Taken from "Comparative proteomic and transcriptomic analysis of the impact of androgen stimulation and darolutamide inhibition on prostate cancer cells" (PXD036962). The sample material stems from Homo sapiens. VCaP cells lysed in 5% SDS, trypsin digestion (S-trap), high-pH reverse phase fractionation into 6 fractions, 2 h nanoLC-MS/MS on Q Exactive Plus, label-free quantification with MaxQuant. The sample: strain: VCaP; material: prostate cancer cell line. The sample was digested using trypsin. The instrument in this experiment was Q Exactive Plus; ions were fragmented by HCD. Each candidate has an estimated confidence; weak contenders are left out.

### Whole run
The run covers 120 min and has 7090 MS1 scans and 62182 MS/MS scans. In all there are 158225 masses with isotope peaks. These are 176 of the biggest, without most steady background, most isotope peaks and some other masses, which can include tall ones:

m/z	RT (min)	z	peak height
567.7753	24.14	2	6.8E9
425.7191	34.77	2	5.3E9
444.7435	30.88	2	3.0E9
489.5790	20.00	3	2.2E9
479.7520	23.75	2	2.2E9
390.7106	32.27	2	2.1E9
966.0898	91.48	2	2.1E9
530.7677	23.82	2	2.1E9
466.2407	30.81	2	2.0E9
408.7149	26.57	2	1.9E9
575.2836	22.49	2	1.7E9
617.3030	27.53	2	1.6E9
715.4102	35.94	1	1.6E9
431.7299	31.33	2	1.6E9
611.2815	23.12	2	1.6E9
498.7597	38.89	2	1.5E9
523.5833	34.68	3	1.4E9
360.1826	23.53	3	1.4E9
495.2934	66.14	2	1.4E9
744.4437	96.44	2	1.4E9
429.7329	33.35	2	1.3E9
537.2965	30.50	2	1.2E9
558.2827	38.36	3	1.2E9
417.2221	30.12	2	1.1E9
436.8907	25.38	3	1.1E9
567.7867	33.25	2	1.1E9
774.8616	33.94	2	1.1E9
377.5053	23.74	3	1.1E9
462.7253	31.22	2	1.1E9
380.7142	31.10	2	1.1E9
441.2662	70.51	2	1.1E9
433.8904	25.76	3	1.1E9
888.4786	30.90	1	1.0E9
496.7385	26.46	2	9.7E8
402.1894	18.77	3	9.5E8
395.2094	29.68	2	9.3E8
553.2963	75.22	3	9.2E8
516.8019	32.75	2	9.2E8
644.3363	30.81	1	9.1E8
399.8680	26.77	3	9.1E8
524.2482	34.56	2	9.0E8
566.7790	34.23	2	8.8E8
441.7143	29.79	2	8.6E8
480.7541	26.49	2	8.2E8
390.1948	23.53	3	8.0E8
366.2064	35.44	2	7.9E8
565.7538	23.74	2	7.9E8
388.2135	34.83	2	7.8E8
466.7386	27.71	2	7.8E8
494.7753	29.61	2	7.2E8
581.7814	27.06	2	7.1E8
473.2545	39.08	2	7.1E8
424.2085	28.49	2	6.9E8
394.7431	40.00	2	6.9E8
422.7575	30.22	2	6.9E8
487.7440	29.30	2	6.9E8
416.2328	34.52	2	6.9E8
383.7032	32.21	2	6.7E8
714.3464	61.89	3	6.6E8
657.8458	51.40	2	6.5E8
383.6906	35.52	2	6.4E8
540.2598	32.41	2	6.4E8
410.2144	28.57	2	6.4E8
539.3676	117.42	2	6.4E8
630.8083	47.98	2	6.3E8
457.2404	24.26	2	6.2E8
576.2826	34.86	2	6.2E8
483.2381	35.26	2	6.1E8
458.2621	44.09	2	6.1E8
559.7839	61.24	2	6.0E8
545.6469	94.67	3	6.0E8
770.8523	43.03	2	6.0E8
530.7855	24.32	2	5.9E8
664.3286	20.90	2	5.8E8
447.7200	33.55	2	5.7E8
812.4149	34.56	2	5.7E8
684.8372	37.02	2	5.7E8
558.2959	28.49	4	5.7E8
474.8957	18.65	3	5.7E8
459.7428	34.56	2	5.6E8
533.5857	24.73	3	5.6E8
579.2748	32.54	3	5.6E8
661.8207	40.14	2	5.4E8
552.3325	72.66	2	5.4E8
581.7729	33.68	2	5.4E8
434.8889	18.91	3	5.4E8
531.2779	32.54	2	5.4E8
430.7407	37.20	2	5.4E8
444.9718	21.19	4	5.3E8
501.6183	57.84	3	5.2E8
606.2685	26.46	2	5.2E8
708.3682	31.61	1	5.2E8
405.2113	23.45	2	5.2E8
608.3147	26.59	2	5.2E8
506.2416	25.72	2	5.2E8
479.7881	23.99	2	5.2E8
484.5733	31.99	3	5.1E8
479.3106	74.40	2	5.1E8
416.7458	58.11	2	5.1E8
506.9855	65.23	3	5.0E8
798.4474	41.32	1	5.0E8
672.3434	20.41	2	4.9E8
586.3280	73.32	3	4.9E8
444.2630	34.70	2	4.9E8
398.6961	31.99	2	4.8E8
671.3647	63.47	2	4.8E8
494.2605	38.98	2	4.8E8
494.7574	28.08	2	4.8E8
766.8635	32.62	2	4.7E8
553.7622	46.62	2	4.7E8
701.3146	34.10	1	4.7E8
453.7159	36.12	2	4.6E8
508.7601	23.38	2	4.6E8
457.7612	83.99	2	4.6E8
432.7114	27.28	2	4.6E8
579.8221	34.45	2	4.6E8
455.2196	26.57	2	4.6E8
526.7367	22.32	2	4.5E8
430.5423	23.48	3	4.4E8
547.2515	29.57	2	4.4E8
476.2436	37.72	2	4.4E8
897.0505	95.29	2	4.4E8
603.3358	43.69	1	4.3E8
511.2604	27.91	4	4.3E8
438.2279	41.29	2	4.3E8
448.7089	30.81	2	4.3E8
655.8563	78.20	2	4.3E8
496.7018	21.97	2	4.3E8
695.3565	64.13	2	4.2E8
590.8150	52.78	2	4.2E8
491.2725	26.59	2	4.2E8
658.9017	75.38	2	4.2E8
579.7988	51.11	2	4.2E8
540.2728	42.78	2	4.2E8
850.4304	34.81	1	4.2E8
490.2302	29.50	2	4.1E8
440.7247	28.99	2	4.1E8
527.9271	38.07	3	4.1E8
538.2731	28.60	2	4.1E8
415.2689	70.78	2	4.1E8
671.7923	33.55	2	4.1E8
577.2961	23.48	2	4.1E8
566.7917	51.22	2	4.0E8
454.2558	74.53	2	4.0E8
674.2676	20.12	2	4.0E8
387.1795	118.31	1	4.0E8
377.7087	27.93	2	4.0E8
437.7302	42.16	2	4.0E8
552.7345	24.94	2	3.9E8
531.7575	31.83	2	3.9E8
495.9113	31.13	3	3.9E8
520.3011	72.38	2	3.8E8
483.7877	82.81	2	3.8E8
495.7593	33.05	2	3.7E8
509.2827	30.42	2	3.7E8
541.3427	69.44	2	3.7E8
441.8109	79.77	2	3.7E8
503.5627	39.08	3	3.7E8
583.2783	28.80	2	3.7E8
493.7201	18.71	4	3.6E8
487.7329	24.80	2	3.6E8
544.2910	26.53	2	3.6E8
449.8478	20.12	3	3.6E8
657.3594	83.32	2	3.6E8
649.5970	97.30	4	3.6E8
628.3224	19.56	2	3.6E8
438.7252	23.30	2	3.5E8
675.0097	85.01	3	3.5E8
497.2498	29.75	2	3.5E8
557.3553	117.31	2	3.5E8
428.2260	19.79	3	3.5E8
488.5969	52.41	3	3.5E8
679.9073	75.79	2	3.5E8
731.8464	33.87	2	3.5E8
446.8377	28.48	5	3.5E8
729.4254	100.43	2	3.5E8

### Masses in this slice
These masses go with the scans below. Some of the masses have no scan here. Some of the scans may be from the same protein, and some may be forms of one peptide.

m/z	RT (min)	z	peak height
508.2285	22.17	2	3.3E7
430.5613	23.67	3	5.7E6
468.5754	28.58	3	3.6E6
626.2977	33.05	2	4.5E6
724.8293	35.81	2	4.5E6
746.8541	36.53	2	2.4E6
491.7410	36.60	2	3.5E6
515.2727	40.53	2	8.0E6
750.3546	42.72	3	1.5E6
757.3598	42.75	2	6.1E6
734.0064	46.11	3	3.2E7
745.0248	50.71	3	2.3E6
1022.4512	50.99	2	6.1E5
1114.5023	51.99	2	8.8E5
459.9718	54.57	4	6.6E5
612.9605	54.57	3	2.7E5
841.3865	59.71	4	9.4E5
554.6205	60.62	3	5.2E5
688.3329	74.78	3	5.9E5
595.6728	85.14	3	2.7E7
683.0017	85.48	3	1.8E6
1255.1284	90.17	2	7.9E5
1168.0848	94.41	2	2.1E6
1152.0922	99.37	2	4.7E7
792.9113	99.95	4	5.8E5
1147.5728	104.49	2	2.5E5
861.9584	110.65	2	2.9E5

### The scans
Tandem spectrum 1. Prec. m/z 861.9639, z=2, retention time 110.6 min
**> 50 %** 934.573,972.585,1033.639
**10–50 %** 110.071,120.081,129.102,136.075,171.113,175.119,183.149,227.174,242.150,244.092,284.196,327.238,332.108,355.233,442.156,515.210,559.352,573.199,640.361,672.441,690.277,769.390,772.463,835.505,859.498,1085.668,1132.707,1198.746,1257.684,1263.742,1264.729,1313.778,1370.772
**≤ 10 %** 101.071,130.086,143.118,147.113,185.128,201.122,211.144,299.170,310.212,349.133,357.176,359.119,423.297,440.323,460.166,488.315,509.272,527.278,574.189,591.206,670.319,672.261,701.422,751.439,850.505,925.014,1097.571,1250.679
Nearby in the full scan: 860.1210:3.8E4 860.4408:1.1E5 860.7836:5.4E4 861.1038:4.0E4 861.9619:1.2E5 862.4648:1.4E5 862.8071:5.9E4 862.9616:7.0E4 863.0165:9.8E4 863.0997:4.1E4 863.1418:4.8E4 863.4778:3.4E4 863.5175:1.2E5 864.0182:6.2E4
Sequence: TN(deam)DQMVVVYLASLIR
Match confidence: 98%
Source protein: 26S proteasome non-ATPase regulatory subunit 7 (PSMD7, P51665)
Peak assignments:
175.119 → y(1)
488.315 → y(4)
559.352 → y(5)
672.441 → y(6)
835.505 → y(7)
934.573 → y(8)
1033.639 → y(9)
1132.707 → y(10)
1263.742 → y(11)
332.108 → b(3)
460.166 → b(4)
591.206 → b(5)
690.277 → b(6)
442.156 → b(4)-H2O
573.199 → b(5)-H2O
574.189 → b(5)-NH3
672.261 → b(6)-H2O
359.119 → internal-N(deam)DQ
101.071 → Q immonium
136.075 → Y immonium

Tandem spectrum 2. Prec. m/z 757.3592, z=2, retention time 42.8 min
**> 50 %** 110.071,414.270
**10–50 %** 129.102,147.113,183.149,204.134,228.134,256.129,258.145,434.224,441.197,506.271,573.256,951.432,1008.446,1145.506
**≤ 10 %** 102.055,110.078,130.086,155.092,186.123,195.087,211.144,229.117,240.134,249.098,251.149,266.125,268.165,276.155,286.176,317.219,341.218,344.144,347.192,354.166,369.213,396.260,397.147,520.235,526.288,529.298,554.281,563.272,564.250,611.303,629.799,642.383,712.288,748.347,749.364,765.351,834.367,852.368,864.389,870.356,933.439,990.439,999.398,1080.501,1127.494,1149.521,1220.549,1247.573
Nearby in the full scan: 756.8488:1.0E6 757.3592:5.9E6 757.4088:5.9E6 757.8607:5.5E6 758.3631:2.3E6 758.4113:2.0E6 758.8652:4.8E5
Sequence: (fo)-NIIHGSDSVESAEK
Match confidence: 85%
Source protein: Nucleoside diphosphate kinase A (NME1, P15531)
Peak assignments:
147.113 → y(1)
276.155 → y(2)
347.192 → y(3)
434.224 → y(4)
563.272 → y(5)
749.364 → y(7)
864.389 → y(8)
951.432 → y(9)
1008.446 → y(10)
1145.506 → y(11)
573.256 → y(11)++
629.799 → y(12)++
256.129 → b(2)
369.213 → b(3)
506.271 → b(4)
765.351 → b(7)
1080.501 → b(10)
129.102 → y(1)-H2O
130.086 → y(1)-NH3
258.145 → y(2)-H2O
990.439 → y(10)-H2O
1127.494 → y(11)-H2O
564.250 → y(11)-H2O++
834.367 → b(8)-H2O
933.439 → b(9)-H2O
1149.521 → b(11)-H2O
1220.549 → b(12)-H2O
228.134 → a(2)
341.218 → a(3)
748.347 → precursor-H2O++
195.087 → internal-HG
229.117 → internal-VE
251.149 → internal-IH
397.147 → internal-HGSD
102.055 → E immonium
110.071 → H immonium

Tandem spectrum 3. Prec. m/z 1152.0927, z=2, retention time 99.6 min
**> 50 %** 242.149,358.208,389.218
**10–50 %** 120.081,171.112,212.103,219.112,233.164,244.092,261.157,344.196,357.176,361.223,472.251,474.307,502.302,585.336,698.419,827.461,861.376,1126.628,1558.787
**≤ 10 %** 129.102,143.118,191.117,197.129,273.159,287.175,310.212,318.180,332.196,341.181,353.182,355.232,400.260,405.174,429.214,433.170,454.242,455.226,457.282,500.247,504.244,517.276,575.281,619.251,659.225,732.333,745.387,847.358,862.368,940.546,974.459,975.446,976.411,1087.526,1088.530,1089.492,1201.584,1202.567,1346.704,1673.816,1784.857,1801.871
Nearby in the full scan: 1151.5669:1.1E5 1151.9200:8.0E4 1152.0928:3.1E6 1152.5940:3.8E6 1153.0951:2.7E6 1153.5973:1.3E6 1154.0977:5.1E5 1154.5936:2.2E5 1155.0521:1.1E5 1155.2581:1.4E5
Sequence: GLAFIQDPDGYWIEILNPNK
Match confidence: 99%
Source protein: Lactoylglutathione lyase (GLO1, Q04760)
Peak assignments:
261.157 → y(2)
358.208 → y(3)
472.251 → y(4)
585.336 → y(5)
698.419 → y(6)
827.461 → y(7)
940.546 → y(8)
1126.628 → y(9)
1346.704 → y(11)
1558.787 → y(13)
1673.816 → y(14)
1801.871 → y(15)
171.112 → b(2)
242.149 → b(3)
389.218 → b(4)
502.302 → b(5)
745.387 → b(7)
129.102 → y(1)-H2O
341.181 → y(3)-NH3
454.242 → y(4)-H2O
455.226 → y(4)-NH3
1784.857 → y(15)-NH3
143.118 → a(2)
361.223 → a(4)
474.307 → a(5)
191.117 → internal-AF-CO
212.103 → internal-NP
219.112 → internal-AF
244.092 → internal-QD
332.196 → internal-LAF
357.176 → internal-IQD
429.214 → internal-WIE
433.170 → internal-PDGY
504.244 → internal-FIQD
619.251 → internal-PDGYW
732.333 → internal-PDGYWI
120.081 → F immonium

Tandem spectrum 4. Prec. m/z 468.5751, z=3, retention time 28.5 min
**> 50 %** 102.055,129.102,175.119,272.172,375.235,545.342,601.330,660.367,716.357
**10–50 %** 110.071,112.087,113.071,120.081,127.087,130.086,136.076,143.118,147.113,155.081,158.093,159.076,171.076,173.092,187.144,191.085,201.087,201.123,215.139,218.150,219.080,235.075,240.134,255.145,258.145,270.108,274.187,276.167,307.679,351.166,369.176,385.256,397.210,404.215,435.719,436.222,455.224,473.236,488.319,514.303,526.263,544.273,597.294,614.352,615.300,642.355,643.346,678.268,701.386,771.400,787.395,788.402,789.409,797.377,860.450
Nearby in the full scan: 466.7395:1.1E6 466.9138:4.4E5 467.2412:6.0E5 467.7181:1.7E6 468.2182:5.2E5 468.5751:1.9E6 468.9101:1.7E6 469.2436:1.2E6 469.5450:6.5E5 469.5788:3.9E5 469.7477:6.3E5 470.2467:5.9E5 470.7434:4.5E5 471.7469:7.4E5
Sequence: KENTAAEN(deam)GLTVR
Match confidence: 99%
Source protein: General transcription factor 3C polypeptide 1 (GTF3C1, Q12789)
Peak assignments:
175.119 → y(1)
274.187 → y(2)
375.235 → y(3)
488.319 → y(4)
545.342 → y(5)
660.367 → y(6)
789.409 → y(7)
860.450 → y(8)
258.145 → b(2)
473.236 → b(4)
544.273 → b(5)
158.093 → y(1)-NH3
642.355 → y(6)-H2O
643.346 → y(6)-NH3
771.400 → y(7)-H2O
240.134 → b(2)-H2O
455.224 → b(4)-H2O
526.263 → b(5)-H2O
597.294 → b(6)-H2O
102.055 → E immonium
112.087 → R-NH3 immonium

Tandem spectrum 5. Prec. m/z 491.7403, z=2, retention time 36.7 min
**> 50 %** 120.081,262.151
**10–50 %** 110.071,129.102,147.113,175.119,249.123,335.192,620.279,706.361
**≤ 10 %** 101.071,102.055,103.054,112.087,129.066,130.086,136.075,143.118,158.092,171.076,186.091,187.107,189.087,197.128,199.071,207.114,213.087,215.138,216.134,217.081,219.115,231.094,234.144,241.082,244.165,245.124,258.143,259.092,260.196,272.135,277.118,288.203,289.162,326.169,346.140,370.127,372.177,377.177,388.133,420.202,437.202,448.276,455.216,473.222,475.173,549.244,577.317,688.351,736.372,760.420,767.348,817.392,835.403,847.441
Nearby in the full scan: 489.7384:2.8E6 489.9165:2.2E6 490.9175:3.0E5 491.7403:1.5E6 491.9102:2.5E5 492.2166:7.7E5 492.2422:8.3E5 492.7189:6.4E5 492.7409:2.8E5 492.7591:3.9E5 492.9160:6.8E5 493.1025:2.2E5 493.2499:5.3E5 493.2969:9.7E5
Sequence: FEEELTSK
Match confidence: 99%
Source protein: Succinyl-CoA:glutarate CoA-transferase (SUGCT, Q9HAC7)
Peak assignments:
147.113 → y(1)
234.144 → y(2)
335.192 → y(3)
448.276 → y(4)
577.317 → y(5)
289.162 → y(5)++
706.361 → y(6)
835.403 → y(7)
277.118 → b(2)
129.102 → y(1)-H2O
130.086 → y(1)-NH3
216.134 → y(2)-H2O
688.351 → y(6)-H2O
817.392 → y(7)-H2O
249.123 → a(2)
171.076 → internal-TS-H2O
189.087 → internal-TS
197.128 → internal-LT-H2O
215.138 → internal-LT
241.082 → internal-EE-H2O
259.092 → internal-EE
370.127 → internal-EEE-H2O
372.177 → internal-EEL
388.133 → internal-EEE
473.222 → internal-EELT
102.055 → E immonium
120.081 → F immonium
Probably mixed in: ESFAEMNR (2+), giving y(1) 175.119, b(2) 217.081, y(3) 420.202, y(4) 549.244, y(5) 620.279, y(6) 767.348

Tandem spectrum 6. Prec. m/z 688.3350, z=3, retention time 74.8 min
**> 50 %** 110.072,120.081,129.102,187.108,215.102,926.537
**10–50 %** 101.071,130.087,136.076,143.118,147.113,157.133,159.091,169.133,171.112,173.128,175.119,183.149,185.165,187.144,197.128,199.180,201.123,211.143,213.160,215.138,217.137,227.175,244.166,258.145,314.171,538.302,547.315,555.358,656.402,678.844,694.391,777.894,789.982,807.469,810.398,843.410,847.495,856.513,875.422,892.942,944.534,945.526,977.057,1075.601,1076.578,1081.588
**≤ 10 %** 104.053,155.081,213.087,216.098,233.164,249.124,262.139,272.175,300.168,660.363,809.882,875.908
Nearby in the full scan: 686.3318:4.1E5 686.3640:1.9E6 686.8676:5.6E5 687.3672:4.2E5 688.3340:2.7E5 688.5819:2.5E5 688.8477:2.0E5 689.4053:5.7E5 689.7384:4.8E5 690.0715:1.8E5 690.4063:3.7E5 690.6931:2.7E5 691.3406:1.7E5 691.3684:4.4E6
Sequence: DVVMM(ox)ENFHHIFATLSR
Match confidence: 85%
Alternative assignments: DVVM(ox)MENFHHIFATLSR, 10%
Source protein: Exocyst complex component 1 (EXOC1, Q9NV70)
Peak assignments (best match):
175.119 → y(1)
547.315 → y(5)
694.391 → y(6)
807.469 → y(7)
944.534 → y(8)
1081.588 → y(9)
809.882 → y(13)++
875.422 → y(14)++
215.102 → b(2)
314.171 → b(3)
926.537 → y(8)-H2O
777.894 → y(13)-CH4SO++
843.410 → y(14)-CH4SO++
187.108 → a(2)
173.128 → internal-LS-CO
187.144 → internal-TL-CO
197.128 → internal-TL-H2O
201.123 → internal-LS
215.138 → internal-TL
104.053 → M immonium
110.072 → H immonium
120.081 → F immonium

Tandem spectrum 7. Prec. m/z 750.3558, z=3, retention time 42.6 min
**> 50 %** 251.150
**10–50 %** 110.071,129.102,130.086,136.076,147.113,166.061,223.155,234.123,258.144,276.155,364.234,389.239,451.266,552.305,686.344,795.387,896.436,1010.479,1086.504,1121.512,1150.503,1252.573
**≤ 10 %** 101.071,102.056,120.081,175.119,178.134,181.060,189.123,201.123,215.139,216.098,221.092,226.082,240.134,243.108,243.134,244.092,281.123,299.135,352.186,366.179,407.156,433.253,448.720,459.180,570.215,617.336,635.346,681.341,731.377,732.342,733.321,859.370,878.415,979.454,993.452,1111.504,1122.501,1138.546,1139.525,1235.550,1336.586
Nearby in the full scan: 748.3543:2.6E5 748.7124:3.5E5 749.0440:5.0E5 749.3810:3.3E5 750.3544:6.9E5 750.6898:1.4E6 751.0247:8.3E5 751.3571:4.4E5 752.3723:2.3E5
Sequence: LHISPSNM(ox)TNQNTNEYLEK
Match confidence: 99%
Source protein: Histone deacetylase 1 (HDAC1, Q13547)
Peak assignments:
147.113 → y(1)
276.155 → y(2)
389.239 → y(3)
552.305 → y(4)
681.341 → y(5)
795.387 → y(6)
1010.479 → y(8)
1138.546 → y(9)
1252.573 → y(10)
251.150 → b(2)
364.234 → b(3)
451.266 → b(4)
635.346 → b(6)
896.436 → b(8)
448.720 → b(8)++
1111.504 → b(10)
129.102 → y(1)-H2O
130.086 → y(1)-NH3
258.144 → y(2)-H2O
993.452 → y(8)-NH3
1121.512 → y(9)-NH3
1235.550 → y(10)-NH3
433.253 → b(4)-H2O
617.336 → b(6)-H2O
731.377 → b(7)-H2O
878.415 → b(8)-H2O
979.454 → b(9)-H2O
1336.586 → b(12)-NH3
223.155 → a(2)
201.123 → internal-IS
215.139 → internal-LE-CO
216.098 → internal-TN
226.082 → internal-NE-H2O
243.108 → internal-NQ
243.134 → internal-LE
244.092 → internal-NE
281.123 → internal-PSN-H2O
299.135 → internal-PSN
407.156 → internal-NEY
459.180 → internal-NTNE
101.071 → Q immonium
102.056 → E immonium
110.071 → H immonium
136.076 → Y immonium

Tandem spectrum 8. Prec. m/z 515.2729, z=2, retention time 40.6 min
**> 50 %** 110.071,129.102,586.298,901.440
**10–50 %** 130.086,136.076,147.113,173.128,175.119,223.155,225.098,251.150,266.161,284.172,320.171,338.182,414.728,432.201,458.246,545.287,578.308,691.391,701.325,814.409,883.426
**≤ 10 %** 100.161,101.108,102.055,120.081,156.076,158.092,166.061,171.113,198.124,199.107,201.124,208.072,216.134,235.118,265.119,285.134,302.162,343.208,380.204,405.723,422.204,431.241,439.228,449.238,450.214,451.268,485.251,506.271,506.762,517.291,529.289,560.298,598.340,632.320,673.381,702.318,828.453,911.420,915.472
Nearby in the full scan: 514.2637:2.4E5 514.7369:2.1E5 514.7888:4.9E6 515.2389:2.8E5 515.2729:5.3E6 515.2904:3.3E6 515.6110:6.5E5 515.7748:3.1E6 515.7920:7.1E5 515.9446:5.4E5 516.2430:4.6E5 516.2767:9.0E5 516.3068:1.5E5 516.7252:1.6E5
Sequence: KSLDFYTR
Match confidence: 99%
Source protein: Lactoylglutathione lyase (GLO1, Q04760)
Peak assignments:
175.119 → y(1)
439.228 → y(3)
586.298 → y(4)
701.325 → y(5)
814.409 → y(6)
901.440 → y(7)
216.134 → b(2)
158.092 → y(1)-NH3
422.204 → y(3)-NH3
883.426 → y(7)-H2O
198.124 → b(2)-H2O
199.107 → b(2)-NH3
101.108 → a(1)
506.271 → precursor-H2O++
506.762 → precursor-NH3++
120.081 → F immonium
136.076 → Y immonium
Probably mixed in: ISHLFFHK (2+), giving y(1) 147.113, b(2) 201.124, y(2) 284.172, b(3) 338.182, y(3) 431.241, b(4) 451.268, y(4) 578.308, y(5) 691.391, y(6) 828.453

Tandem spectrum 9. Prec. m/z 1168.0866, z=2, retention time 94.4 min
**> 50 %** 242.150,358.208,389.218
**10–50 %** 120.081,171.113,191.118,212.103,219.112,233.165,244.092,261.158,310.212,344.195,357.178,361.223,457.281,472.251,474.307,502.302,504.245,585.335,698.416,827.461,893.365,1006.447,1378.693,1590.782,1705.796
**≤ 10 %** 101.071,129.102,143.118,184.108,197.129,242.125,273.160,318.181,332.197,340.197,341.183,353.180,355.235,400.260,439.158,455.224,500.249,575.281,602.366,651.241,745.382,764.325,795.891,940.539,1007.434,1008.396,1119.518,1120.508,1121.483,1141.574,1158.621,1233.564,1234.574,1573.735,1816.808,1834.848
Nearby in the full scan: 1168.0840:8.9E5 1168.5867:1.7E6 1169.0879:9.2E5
Against scan 3, this peptide measures about 31.99 Da heavier. Recurring here: scan 3's b(7), y(2), y(3), y(4), y(5), y(6), y(7) and y(8). Shifted by that mass: that scan's y(9) to 1158.621, y(11) to 1378.693, y(13) to 1590.782, y(14) to 1705.796.
Sequence: GLAFIQDPDGYW(diox)IEILNPNK
Match confidence: 90%
Source protein: Lactoylglutathione lyase (GLO1, Q04760)
Peak assignments:
261.158 → y(2)
358.208 → y(3)
472.251 → y(4)
585.335 → y(5)
698.416 → y(6)
827.461 → y(7)
940.539 → y(8)
1158.621 → y(9)
1378.693 → y(11)
1590.782 → y(13)
795.891 → y(13)++
1705.796 → y(14)
171.113 → b(2)
242.150 → b(3)
389.218 → b(4)
502.302 → b(5)
745.382 → b(7)
129.102 → y(1)-H2O
340.197 → y(3)-H2O
341.183 → y(3)-NH3
455.224 → y(4)-NH3
1141.574 → y(9)-NH3
1573.735 → y(13)-NH3
143.118 → a(2)
361.223 → a(4)
474.307 → a(5)
184.108 → internal-NP-CO
191.118 → internal-AF-CO
212.103 → internal-NP
219.112 → internal-AF
244.092 → internal-QD
332.197 → internal-LAF
357.178 → internal-IQD
439.158 → internal-GYW(diox)
504.245 → internal-FIQD
651.241 → internal-PDGYW(diox)
764.325 → internal-PDGYW(diox)I
101.071 → Q immonium
120.081 → F immonium

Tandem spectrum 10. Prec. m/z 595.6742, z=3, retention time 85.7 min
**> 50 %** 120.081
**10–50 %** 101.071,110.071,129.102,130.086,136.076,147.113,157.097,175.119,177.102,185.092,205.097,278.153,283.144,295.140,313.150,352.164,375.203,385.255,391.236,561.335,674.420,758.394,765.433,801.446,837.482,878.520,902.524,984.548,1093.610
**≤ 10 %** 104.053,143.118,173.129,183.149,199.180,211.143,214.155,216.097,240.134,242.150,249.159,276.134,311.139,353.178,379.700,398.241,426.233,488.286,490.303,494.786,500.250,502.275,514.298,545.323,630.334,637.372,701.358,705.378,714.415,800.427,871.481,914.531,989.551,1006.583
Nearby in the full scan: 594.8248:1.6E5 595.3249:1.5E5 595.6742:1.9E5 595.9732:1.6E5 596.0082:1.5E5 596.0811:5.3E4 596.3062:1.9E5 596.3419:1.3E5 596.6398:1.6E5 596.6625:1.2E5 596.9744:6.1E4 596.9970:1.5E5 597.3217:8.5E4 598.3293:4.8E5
Sequence: RPTFQQLLSSIEPLR
Match confidence: 99%
Source protein: Cytoplasmic tyrosine-protein kinase BMX (BMX, P51813)
Peak assignments:
175.119 → y(1)
385.255 → y(3)
514.298 → y(4)
714.415 → y(6)
801.446 → y(7)
914.531 → y(8)
502.275 → b(4)
630.334 → b(5)
758.394 → b(6)
379.700 → b(6)++
871.481 → b(7)
101.071 → Q immonium
120.081 → F immonium

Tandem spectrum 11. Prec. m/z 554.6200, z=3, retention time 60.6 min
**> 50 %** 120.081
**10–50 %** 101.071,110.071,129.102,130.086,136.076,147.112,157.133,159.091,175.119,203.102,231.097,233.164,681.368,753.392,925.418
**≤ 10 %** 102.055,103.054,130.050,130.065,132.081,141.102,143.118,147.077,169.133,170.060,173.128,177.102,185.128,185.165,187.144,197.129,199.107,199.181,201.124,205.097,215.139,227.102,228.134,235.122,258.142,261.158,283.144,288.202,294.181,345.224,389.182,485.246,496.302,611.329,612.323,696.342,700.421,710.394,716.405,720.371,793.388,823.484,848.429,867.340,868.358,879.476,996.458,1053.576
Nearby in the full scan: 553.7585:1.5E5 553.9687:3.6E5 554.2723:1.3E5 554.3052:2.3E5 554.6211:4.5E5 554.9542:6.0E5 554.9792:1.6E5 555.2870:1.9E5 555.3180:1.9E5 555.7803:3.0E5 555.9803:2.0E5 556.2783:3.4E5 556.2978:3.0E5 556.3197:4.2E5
Sequence: WGTAHGSIVPYQAFK
Match confidence: 60%
Source protein: Succinyl-CoA:glutarate CoA-transferase (SUGCT, Q9HAC7), if the peptide is right
Peak assignments:
147.112 → y(1)
294.181 → y(2)
753.392 → y(6)
129.102 → y(1)-H2O
130.086 → y(1)-NH3
389.182 → internal-PYQ
101.071 → Q immonium
110.071 → H immonium
120.081 → F immonium
136.076 → Y immonium
159.091 → W immonium

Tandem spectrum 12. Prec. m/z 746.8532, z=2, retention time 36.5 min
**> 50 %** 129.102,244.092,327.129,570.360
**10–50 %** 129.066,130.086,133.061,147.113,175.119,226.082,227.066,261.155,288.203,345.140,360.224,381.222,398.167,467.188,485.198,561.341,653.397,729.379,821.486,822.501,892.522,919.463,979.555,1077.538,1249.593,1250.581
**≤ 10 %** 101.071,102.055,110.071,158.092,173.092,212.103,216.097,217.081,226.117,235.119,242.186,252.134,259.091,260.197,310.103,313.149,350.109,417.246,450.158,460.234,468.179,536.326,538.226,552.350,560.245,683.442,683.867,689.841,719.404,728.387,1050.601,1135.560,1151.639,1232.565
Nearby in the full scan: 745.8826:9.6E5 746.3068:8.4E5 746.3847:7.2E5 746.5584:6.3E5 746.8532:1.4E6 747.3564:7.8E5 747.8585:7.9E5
Sequence: DQTASAPAT(ph)PLVNK
Match confidence: 99%
Source protein: Cordon-bleu protein-like 1 (COBLL1, Q53SF7)
Peak assignments:
147.113 → y(1)
261.155 → y(2)
360.224 → y(3)
570.360 → y(5)
919.463 → y(8)
460.234 → y(8)++
1077.538 → y(10)
244.092 → b(2)
345.140 → b(3)
1232.565 → b(12)
129.102 → y(1)-H2O
130.086 → y(1)-NH3
653.397 → y(6)-H3PO4
821.486 → y(8)-H3PO4
892.522 → y(9)-H3PO4
979.555 → y(10)-H3PO4
1050.601 → y(11)-H3PO4
1151.639 → y(12)-H3PO4
226.082 → b(2)-H2O
227.066 → b(2)-NH3
327.129 → b(3)-H2O
398.167 → b(4)-H2O
485.198 → b(5)-H2O
216.097 → a(2)
173.092 → internal-TA
350.109 → internal-PAT(ph)
560.245 → internal-PAT(ph)PL
101.071 → Q immonium

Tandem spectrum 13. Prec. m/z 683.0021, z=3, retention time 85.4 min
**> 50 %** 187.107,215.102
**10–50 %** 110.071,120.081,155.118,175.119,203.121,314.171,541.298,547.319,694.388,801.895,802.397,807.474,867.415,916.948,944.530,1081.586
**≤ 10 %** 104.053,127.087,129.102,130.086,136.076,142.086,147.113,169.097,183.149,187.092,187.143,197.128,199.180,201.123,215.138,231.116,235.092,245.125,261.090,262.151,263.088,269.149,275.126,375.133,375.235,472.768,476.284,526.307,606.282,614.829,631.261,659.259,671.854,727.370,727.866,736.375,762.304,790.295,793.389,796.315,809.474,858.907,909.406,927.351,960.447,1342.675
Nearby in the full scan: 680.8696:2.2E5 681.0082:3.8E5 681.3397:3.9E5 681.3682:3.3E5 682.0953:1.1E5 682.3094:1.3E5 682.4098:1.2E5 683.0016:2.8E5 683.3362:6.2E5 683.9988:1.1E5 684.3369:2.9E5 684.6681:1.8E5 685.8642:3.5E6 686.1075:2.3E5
Compared with scan 6, the neutral mass is about 16.00 Da lighter. The peaks in common include scan 6's b(2), b(3), y(1), y(5), y(6), y(7), y(8) and y(9). Shifted by that mass, divided by the ion's charge: scan 6's y(13)++ to 801.895, y(14)++ to 867.415.
Sequence: DVVMMENFHHIFATLSR
Match confidence: 99%
Source protein: Exocyst complex component 1 (EXOC1, Q9NV70)
Peak assignments:
175.119 → y(1)
262.151 → y(2)
375.235 → y(3)
476.284 → y(4)
547.319 → y(5)
694.388 → y(6)
807.474 → y(7)
944.530 → y(8)
472.768 → y(8)++
1081.586 → y(9)
541.298 → y(9)++
614.829 → y(10)++
671.854 → y(11)++
736.375 → y(12)++
801.895 → y(13)++
867.415 → y(14)++
916.948 → y(15)++
215.102 → b(2)
314.171 → b(3)
245.125 → y(2)-NH3
727.370 → y(12)-H2O++
727.866 → y(12)-NH3++
793.389 → y(13)-NH3++
858.907 → y(14)-NH3++
187.107 → a(2)
187.143 → internal-TL-CO
197.128 → internal-TL-H2O
201.123 → internal-LS
203.121 → internal-VM-CO
215.138 → internal-TL
231.116 → internal-VM
235.092 → internal-MM-CO
261.090 → internal-ME
263.088 → internal-MM
275.126 → internal-HH
375.133 → internal-MEN
104.053 → M immonium
110.071 → H immonium
120.081 → F immonium
802.397 → y(13)++ 13C

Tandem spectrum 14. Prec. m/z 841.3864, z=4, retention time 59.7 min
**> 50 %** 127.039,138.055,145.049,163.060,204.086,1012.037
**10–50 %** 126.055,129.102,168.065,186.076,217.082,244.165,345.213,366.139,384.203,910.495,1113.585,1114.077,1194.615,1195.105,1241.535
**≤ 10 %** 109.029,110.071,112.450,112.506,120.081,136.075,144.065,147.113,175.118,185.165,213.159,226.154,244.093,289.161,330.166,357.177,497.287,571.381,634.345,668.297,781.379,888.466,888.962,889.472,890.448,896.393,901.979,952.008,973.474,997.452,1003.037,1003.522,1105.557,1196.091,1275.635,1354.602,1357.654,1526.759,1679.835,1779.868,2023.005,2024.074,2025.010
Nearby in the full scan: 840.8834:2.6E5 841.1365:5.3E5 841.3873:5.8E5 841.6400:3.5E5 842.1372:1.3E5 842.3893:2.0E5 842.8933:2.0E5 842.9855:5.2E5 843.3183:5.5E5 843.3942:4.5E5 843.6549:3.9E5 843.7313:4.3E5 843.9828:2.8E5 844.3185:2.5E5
Sequence: VFHIHN(HexNAc2Hex7)ESWVLLTPK with an M+2 precursor
Match confidence: 90%
Source protein: Attractin (ATRN, O75882)
Peak assignments:
147.113 → y(1)
244.165 → y(2)
345.213 → y(3)
571.381 → y(5)
384.203 → b(3)
497.287 → b(4)
634.345 → b(5)
129.102 → y(1)-H2O
226.154 → y(2)-H2O
138.055 → HexNAc fragment oxonium
144.065 → HexNAc fragment oxonium
168.065 → HexNAc-2H2O oxonium
186.076 → HexNAc-H2O oxonium
204.086 → HexNAc oxonium
366.139 → HexHexNAc oxonium
910.495 → Y0++
1012.037 → Y1++
1275.635 → Y4++
185.165 → internal-VL-CO
213.159 → internal-VL
217.082 → internal-ES
244.093 → internal-NE
110.071 → H immonium
120.081 → F immonium

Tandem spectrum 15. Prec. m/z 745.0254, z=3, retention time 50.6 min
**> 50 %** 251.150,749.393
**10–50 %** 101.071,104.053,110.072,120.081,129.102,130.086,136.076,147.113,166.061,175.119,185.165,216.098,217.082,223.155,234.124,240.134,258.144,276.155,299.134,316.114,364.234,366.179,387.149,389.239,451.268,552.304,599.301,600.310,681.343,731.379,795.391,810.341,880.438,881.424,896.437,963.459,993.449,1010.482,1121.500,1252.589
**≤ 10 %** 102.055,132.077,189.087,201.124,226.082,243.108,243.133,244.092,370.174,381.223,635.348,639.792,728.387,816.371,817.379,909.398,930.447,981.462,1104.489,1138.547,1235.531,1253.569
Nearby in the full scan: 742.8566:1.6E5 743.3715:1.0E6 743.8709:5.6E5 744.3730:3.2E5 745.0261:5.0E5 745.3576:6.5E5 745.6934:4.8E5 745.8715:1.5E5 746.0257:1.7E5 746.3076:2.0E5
Compared with scan 7, the neutral mass is about 15.99 Da lighter. The peaks in common include that scan's y(2), y(3), y(4), y(5), y(6), y(8), y(9) and y(10). Shifted by that mass: that scan's b(8) to 880.438.
Sequence: LHISPSNMTNQNTNEYLEK
Match confidence: 99%
Source protein: Histone deacetylase 1 (HDAC1, Q13547)
Peak assignments:
147.113 → y(1)
276.155 → y(2)
389.239 → y(3)
552.304 → y(4)
681.343 → y(5)
795.391 → y(6)
896.437 → y(7)
1010.482 → y(8)
1138.547 → y(9)
1252.589 → y(10)
251.150 → b(2)
364.234 → b(3)
451.268 → b(4)
635.348 → b(6)
749.393 → b(7)
880.438 → b(8)
129.102 → y(1)-H2O
130.086 → y(1)-NH3
258.144 → y(2)-H2O
993.449 → y(8)-NH3
1121.500 → y(9)-NH3
731.379 → b(7)-H2O
963.459 → b(9)-H2O
223.155 → a(2)
201.124 → internal-IS
216.098 → internal-TN
226.082 → internal-NE-H2O
243.108 → internal-NQ
243.133 → internal-LE
244.092 → internal-NE
299.134 → internal-PSN
101.071 → Q immonium
102.055 → E immonium
104.053 → M immonium
110.072 → H immonium
136.076 → Y immonium

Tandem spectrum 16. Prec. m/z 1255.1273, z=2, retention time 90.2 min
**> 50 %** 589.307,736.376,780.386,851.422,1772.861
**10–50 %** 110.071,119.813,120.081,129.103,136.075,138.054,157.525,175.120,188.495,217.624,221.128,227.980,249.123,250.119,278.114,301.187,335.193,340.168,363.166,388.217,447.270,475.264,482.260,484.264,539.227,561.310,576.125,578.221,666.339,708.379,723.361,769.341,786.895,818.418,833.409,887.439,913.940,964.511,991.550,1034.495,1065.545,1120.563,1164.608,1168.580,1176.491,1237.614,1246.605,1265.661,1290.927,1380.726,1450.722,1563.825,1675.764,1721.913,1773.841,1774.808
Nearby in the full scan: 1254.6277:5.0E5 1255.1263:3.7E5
Sequence: TFNYNFSALANTVTLAGGPSFTSK with an M+1 precursor
Match confidence: 98%
Source protein: Endosome/lysosome-associated apoptosis and autophagy regulator 1 (ELAPOR1, Q6UXG2)
Peak assignments:
335.193 → y(3)
482.260 → y(4)
666.339 → y(6)
723.361 → y(7)
780.386 → y(8)
851.422 → y(9)
964.511 → y(10)
1065.545 → y(11)
1164.608 → y(12)
1265.661 → y(13)
1563.825 → y(16)
1721.913 → y(18)
249.123 → b(2)
363.166 → b(3)
129.103 → y(1)-H2O
833.409 → y(9)-H2O
769.341 → b(6)-H2O
221.128 → a(2)
539.227 → internal-FNYN
120.081 → F immonium
136.075 → Y immonium

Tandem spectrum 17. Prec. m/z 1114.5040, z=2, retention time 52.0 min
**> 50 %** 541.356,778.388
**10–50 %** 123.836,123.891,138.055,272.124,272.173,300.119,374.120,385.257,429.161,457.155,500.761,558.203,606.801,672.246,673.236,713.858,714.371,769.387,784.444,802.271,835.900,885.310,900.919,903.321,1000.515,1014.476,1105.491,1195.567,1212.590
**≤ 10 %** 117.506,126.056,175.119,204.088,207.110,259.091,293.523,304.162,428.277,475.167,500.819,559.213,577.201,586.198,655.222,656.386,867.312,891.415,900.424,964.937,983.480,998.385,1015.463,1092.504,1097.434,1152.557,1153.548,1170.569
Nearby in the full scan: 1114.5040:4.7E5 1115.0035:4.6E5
Sequence: (fo)-GDVEEDETIPDSEQDIRPR
Match confidence: 90%
Source protein: Transportin-1 (TNPO1, Q92973)
Peak assignments:
175.119 → y(1)
272.173 → y(2)
428.277 → y(3)
541.356 → y(4)
656.386 → y(5)
784.444 → y(6)
1000.515 → y(8)
1212.590 → y(10)
606.801 → y(10)++
713.858 → y(12)++
778.388 → y(13)++
835.900 → y(14)++
900.424 → y(15)++
964.937 → y(16)++
1014.476 → y(17)++
300.119 → b(3)
429.161 → b(4)
558.203 → b(5)
673.236 → b(6)
802.271 → b(7)
903.321 → b(8)
983.480 → y(8)-NH3
1195.567 → y(10)-NH3
769.387 → y(13)-H2O++
891.415 → y(15)-H2O++
655.222 → b(6)-H2O
885.310 → b(8)-H2O
998.385 → b(9)-H2O
272.124 → a(3)
1105.491 → precursor-H2O++
259.091 → internal-EE
374.120 → internal-EED
475.167 → internal-EDET
672.246 → internal-PDSEQD
900.919 → y(15)++ 13C

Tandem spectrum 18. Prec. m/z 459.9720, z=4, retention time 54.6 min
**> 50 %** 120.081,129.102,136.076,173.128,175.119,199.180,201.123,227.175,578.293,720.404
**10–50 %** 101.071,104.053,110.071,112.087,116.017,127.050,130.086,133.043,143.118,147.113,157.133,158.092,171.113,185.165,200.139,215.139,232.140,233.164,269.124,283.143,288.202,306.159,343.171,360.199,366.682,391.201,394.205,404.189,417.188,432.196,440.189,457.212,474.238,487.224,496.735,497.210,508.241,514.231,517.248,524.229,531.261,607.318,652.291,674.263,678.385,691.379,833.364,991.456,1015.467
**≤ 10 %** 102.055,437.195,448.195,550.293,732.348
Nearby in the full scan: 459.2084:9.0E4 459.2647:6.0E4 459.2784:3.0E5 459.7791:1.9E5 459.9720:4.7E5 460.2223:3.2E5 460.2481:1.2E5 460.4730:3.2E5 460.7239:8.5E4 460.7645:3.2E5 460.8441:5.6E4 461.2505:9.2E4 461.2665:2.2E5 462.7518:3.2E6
Sequence: YFHHFTLSLC(cam)GNQGR
Match confidence: 99%
Source protein: Endosome/lysosome-associated apoptosis and autophagy regulator 1 (ELAPOR1, Q6UXG2)
Peak assignments:
175.119 → y(1)
232.140 → y(2)
360.199 → y(3)
474.238 → y(4)
531.261 → y(5)
448.195 → b(3)
833.364 → b(6)
417.188 → b(6)++
517.248 → b(8)++
158.092 → y(1)-NH3
343.171 → y(3)-NH3
457.212 → y(4)-NH3
514.231 → y(5)-NH3
674.263 → y(6)-NH3
437.195 → y(8)-H2O++
1015.467 → b(8)-H2O
508.241 → b(8)-H2O++
283.143 → a(2)
101.071 → Q immonium
110.071 → H immonium
112.087 → R-NH3 immonium
120.081 → F immonium
133.043 → C(cam) immonium
136.076 → Y immonium

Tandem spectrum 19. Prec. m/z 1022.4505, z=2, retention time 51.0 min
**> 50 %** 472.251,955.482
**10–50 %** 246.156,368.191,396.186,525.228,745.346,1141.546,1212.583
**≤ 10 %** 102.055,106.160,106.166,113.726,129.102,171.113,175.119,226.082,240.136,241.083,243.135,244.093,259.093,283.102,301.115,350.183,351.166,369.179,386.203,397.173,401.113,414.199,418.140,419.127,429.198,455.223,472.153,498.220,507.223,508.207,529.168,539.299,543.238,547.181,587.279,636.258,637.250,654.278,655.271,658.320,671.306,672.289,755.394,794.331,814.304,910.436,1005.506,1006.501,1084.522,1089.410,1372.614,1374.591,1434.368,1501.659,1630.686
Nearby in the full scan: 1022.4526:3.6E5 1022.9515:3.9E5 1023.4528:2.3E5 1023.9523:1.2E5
Sequence: ENGLEEC(cam)AGEPLSADPEAR
Match confidence: 99%
Source protein: Zinc finger protein 592 (ZNF592, Q92610)
Peak assignments:
175.119 → y(1)
246.156 → y(2)
472.251 → y(4)
587.279 → y(5)
658.320 → y(6)
745.346 → y(7)
955.482 → y(9)
1084.522 → y(10)
1141.546 → y(11)
1212.583 → y(12)
1372.614 → y(13)
1501.659 → y(14)
1630.686 → y(15)
244.093 → b(2)
301.115 → b(3)
414.199 → b(4)
543.238 → b(5)
672.289 → b(6)
1089.410 → b(10)
455.223 → y(4)-NH3
226.082 → b(2)-H2O
283.102 → b(3)-H2O
396.186 → b(4)-H2O
397.173 → b(4)-NH3
525.228 → b(5)-H2O
654.278 → b(6)-H2O
814.304 → b(7)-H2O
102.055 → a(1)
386.203 → a(4)
171.113 → internal-GL
241.083 → internal-EE-H2O
243.135 → internal-LE
259.093 → internal-EE
418.140 → internal-EC(cam)AG
429.198 → internal-GLEE

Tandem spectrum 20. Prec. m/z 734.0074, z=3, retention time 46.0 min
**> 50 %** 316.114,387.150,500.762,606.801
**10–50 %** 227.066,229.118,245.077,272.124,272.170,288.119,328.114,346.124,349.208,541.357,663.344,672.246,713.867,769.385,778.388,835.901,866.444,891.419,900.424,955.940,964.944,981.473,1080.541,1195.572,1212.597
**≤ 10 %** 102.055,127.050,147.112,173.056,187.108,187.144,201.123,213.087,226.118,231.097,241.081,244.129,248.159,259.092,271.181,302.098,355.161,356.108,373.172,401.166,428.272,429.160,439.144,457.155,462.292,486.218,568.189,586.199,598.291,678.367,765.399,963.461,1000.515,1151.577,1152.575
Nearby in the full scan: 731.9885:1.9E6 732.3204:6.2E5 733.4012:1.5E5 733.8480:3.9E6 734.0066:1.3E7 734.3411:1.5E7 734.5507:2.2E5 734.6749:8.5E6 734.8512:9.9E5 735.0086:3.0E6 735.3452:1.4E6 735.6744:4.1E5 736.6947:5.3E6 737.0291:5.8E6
Against scan 17, the neutral mass is about 27.99 Da lighter. The peaks in common include scan 17's y(8), y(10), y(10)++, y(12)++, y(13)++, y(14)++, y(15)++ and y(16)++. Shifted by that mass: scan 17's b(3) to 272.124, b(4) to 401.166.
Sequence: GDVEEDETIPDSEQDIRPR
Match confidence: 99%
Source protein: Transportin-1 (TNPO1, Q92973)
Peak assignments:
272.170 → y(2)
428.272 → y(3)
541.357 → y(4)
271.181 → y(4)++
1000.515 → y(8)
500.762 → y(8)++
1212.597 → y(10)
606.801 → y(10)++
663.344 → y(11)++
713.867 → y(12)++
778.388 → y(13)++
835.901 → y(14)++
900.424 → y(15)++
964.944 → y(16)++
173.056 → b(2)
272.124 → b(3)
401.166 → b(4)
1195.572 → y(10)-NH3
598.291 → y(10)-NH3++
769.385 → y(13)-H2O++
891.419 → y(15)-H2O++
955.940 → y(16)-H2O++
244.129 → a(3)
373.172 → a(4)
201.123 → internal-VE-CO
213.087 → internal-PD
227.066 → internal-ED-H2O
229.118 → internal-VE
231.097 → internal-ET
241.081 → internal-EE-H2O
245.077 → internal-ED
259.092 → internal-EE
328.114 → internal-DET-H2O
346.124 → internal-DET
429.160 → internal-PDSE
486.218 → internal-EQDI
672.246 → internal-PDSEQD
102.055 → E immonium

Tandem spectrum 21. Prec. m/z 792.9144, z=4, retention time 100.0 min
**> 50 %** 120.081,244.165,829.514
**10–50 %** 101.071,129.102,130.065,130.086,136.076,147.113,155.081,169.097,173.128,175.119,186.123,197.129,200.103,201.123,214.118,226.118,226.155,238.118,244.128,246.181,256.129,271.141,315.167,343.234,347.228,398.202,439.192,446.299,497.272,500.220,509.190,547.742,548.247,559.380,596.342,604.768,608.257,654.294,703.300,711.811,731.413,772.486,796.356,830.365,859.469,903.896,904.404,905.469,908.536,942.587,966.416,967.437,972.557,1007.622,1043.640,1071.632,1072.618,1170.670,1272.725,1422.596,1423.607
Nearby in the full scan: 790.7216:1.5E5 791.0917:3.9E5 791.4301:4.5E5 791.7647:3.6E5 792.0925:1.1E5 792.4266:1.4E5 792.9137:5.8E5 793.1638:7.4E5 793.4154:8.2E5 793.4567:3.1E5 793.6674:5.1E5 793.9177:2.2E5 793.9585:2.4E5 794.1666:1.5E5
Sequence: M(ox)SHHVWTAQNVDPASFLSTTLGNVLVTVK
Match confidence: 90%
Source protein: Exocyst complex component 1 (EXOC1, Q9NV70)
Peak assignments:
147.113 → y(1)
246.181 → y(2)
347.228 → y(3)
446.299 → y(4)
559.380 → y(5)
772.486 → y(7)
829.514 → y(8)
942.587 → y(9)
1043.640 → y(10)
509.190 → b(4)
608.257 → b(5)
966.416 → b(8)
547.742 → b(9)++
604.768 → b(10)++
654.294 → b(11)++
1422.596 → b(12)
711.811 → b(12)++
129.102 → y(1)-H2O
130.086 → y(1)-NH3
439.192 → b(7)-H2O++
703.300 → b(12)-NH3++
830.365 → b(15)-H2O++
903.896 → b(16)-H2O++
904.404 → b(16)-NH3++
169.097 → internal-PA
173.128 → internal-LS-CO
186.123 → internal-NV-CO
200.103 → internal-AQ
201.123 → internal-LS
214.118 → internal-NV
238.118 → internal-PAS-H2O
256.129 → internal-PAS
271.141 → internal-GNV
101.071 → Q immonium
120.081 → F immonium
548.247 → b(9)++ 13C
1423.607 → b(12) 13C

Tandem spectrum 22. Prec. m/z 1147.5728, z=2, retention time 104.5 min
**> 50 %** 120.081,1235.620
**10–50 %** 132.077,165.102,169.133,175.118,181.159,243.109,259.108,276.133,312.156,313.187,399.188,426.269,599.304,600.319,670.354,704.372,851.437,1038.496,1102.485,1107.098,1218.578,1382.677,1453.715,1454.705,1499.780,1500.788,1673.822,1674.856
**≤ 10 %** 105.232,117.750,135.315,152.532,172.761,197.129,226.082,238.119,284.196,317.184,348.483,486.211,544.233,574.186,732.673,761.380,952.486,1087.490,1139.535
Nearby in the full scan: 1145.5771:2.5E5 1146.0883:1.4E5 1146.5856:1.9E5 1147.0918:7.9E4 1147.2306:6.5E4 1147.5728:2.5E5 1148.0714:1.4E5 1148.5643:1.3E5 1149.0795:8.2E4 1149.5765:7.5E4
Sequence: NQPVDSSLAFPWTFPFGIDR
Match confidence: 90%
Source protein: Zinc finger and BTB domain-containing protein 44 (ZBTB44, Q8NCP5)
Peak assignments:
175.118 → y(1)
704.372 → y(6)
851.437 → y(7)
952.486 → y(8)
1235.620 → y(10)
1382.677 → y(11)
1453.715 → y(12)
243.109 → b(2)
1218.578 → y(10)-NH3
226.082 → b(2)-NH3
1139.535 → b(11)-NH3
169.133 → internal-PV-CO
197.129 → internal-PV
312.156 → internal-PVD
399.188 → internal-PVDS
599.304 → internal-PVDSSL
120.081 → F immonium

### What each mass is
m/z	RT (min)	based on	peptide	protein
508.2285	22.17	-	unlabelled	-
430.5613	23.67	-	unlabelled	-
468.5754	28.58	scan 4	KENTAAEN(deam)GLTVR	GTF3C1
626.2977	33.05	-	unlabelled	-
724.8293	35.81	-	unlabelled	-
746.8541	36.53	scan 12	DQTASAPAT(ph)PLVNK	COBLL1
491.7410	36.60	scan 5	FEEELTSK	SUGCT
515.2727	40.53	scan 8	KSLDFYTR	GLO1
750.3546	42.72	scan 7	LHISPSNM(ox)TNQNTNEYLEK	HDAC1
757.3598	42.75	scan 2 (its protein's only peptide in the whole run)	(fo)-NIIHGSDSVESAEK	NME1 (rests on one peptide)
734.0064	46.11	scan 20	GDVEEDETIPDSEQDIRPR	TNPO1
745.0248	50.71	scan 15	LHISPSNMTNQNTNEYLEK	HDAC1
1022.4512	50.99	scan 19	ENGLEEC(cam)AGEPLSADPEAR	ZNF592
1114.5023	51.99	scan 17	(fo)-GDVEEDETIPDSEQDIRPR	TNPO1
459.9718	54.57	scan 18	YFHHFTLSLC(cam)GNQGR	ELAPOR1
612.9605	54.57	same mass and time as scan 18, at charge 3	YFHHFTLSLC(cam)GNQGR	ELAPOR1
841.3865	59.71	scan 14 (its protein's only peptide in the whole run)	VFHIHN(HexNAc2Hex7)ESWVLLTPK with an M+2 precursor	ATRN (rests on one peptide)
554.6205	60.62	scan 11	WGTAHGSIVPYQAFK (uncertain)	SUGCT, if the peptide is right
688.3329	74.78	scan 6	DVVMM(ox)ENFHHIFATLSR (site uncertain)	EXOC1
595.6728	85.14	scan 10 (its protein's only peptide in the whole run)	RPTFQQLLSSIEPLR	BMX (rests on one peptide)
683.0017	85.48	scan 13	DVVMMENFHHIFATLSR	EXOC1
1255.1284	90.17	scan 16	TFNYNFSALANTVTLAGGPSFTSK with an M+1 precursor	ELAPOR1
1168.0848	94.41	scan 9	GLAFIQDPDGYW(diox)IEILNPNK	GLO1
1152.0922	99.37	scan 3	GLAFIQDPDGYWIEILNPNK	GLO1
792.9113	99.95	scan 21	M(ox)SHHVWTAQNVDPASFLSTTLGNVLVTVK	EXOC1
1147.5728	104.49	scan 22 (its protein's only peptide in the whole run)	NQPVDSSLAFPWTFPFGIDR	ZBTB44 (rests on one peptide)
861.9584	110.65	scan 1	TN(deam)DQMVVVYLASLIR	PSMD7

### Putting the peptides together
- Scans 3, 8 and 9: 2 peptides of Lactoylglutathione lyase (GLO1, Q04760). These scans cover residues 44-51 and 160-179 of its 184 residues.
- Scans 6, 13 and 21: 2 peptides of Exocyst complex component 1 (EXOC1, Q9NV70). These scans cover residues 616-644 and 726-742 of its 894 residues.
- Scans 16 and 18: 2 peptides of Endosome/lysosome-associated apoptosis and autophagy regulator 1 (ELAPOR1, Q6UXG2). These scans cover residues 668-691 and 695-709 of its 1013 residues.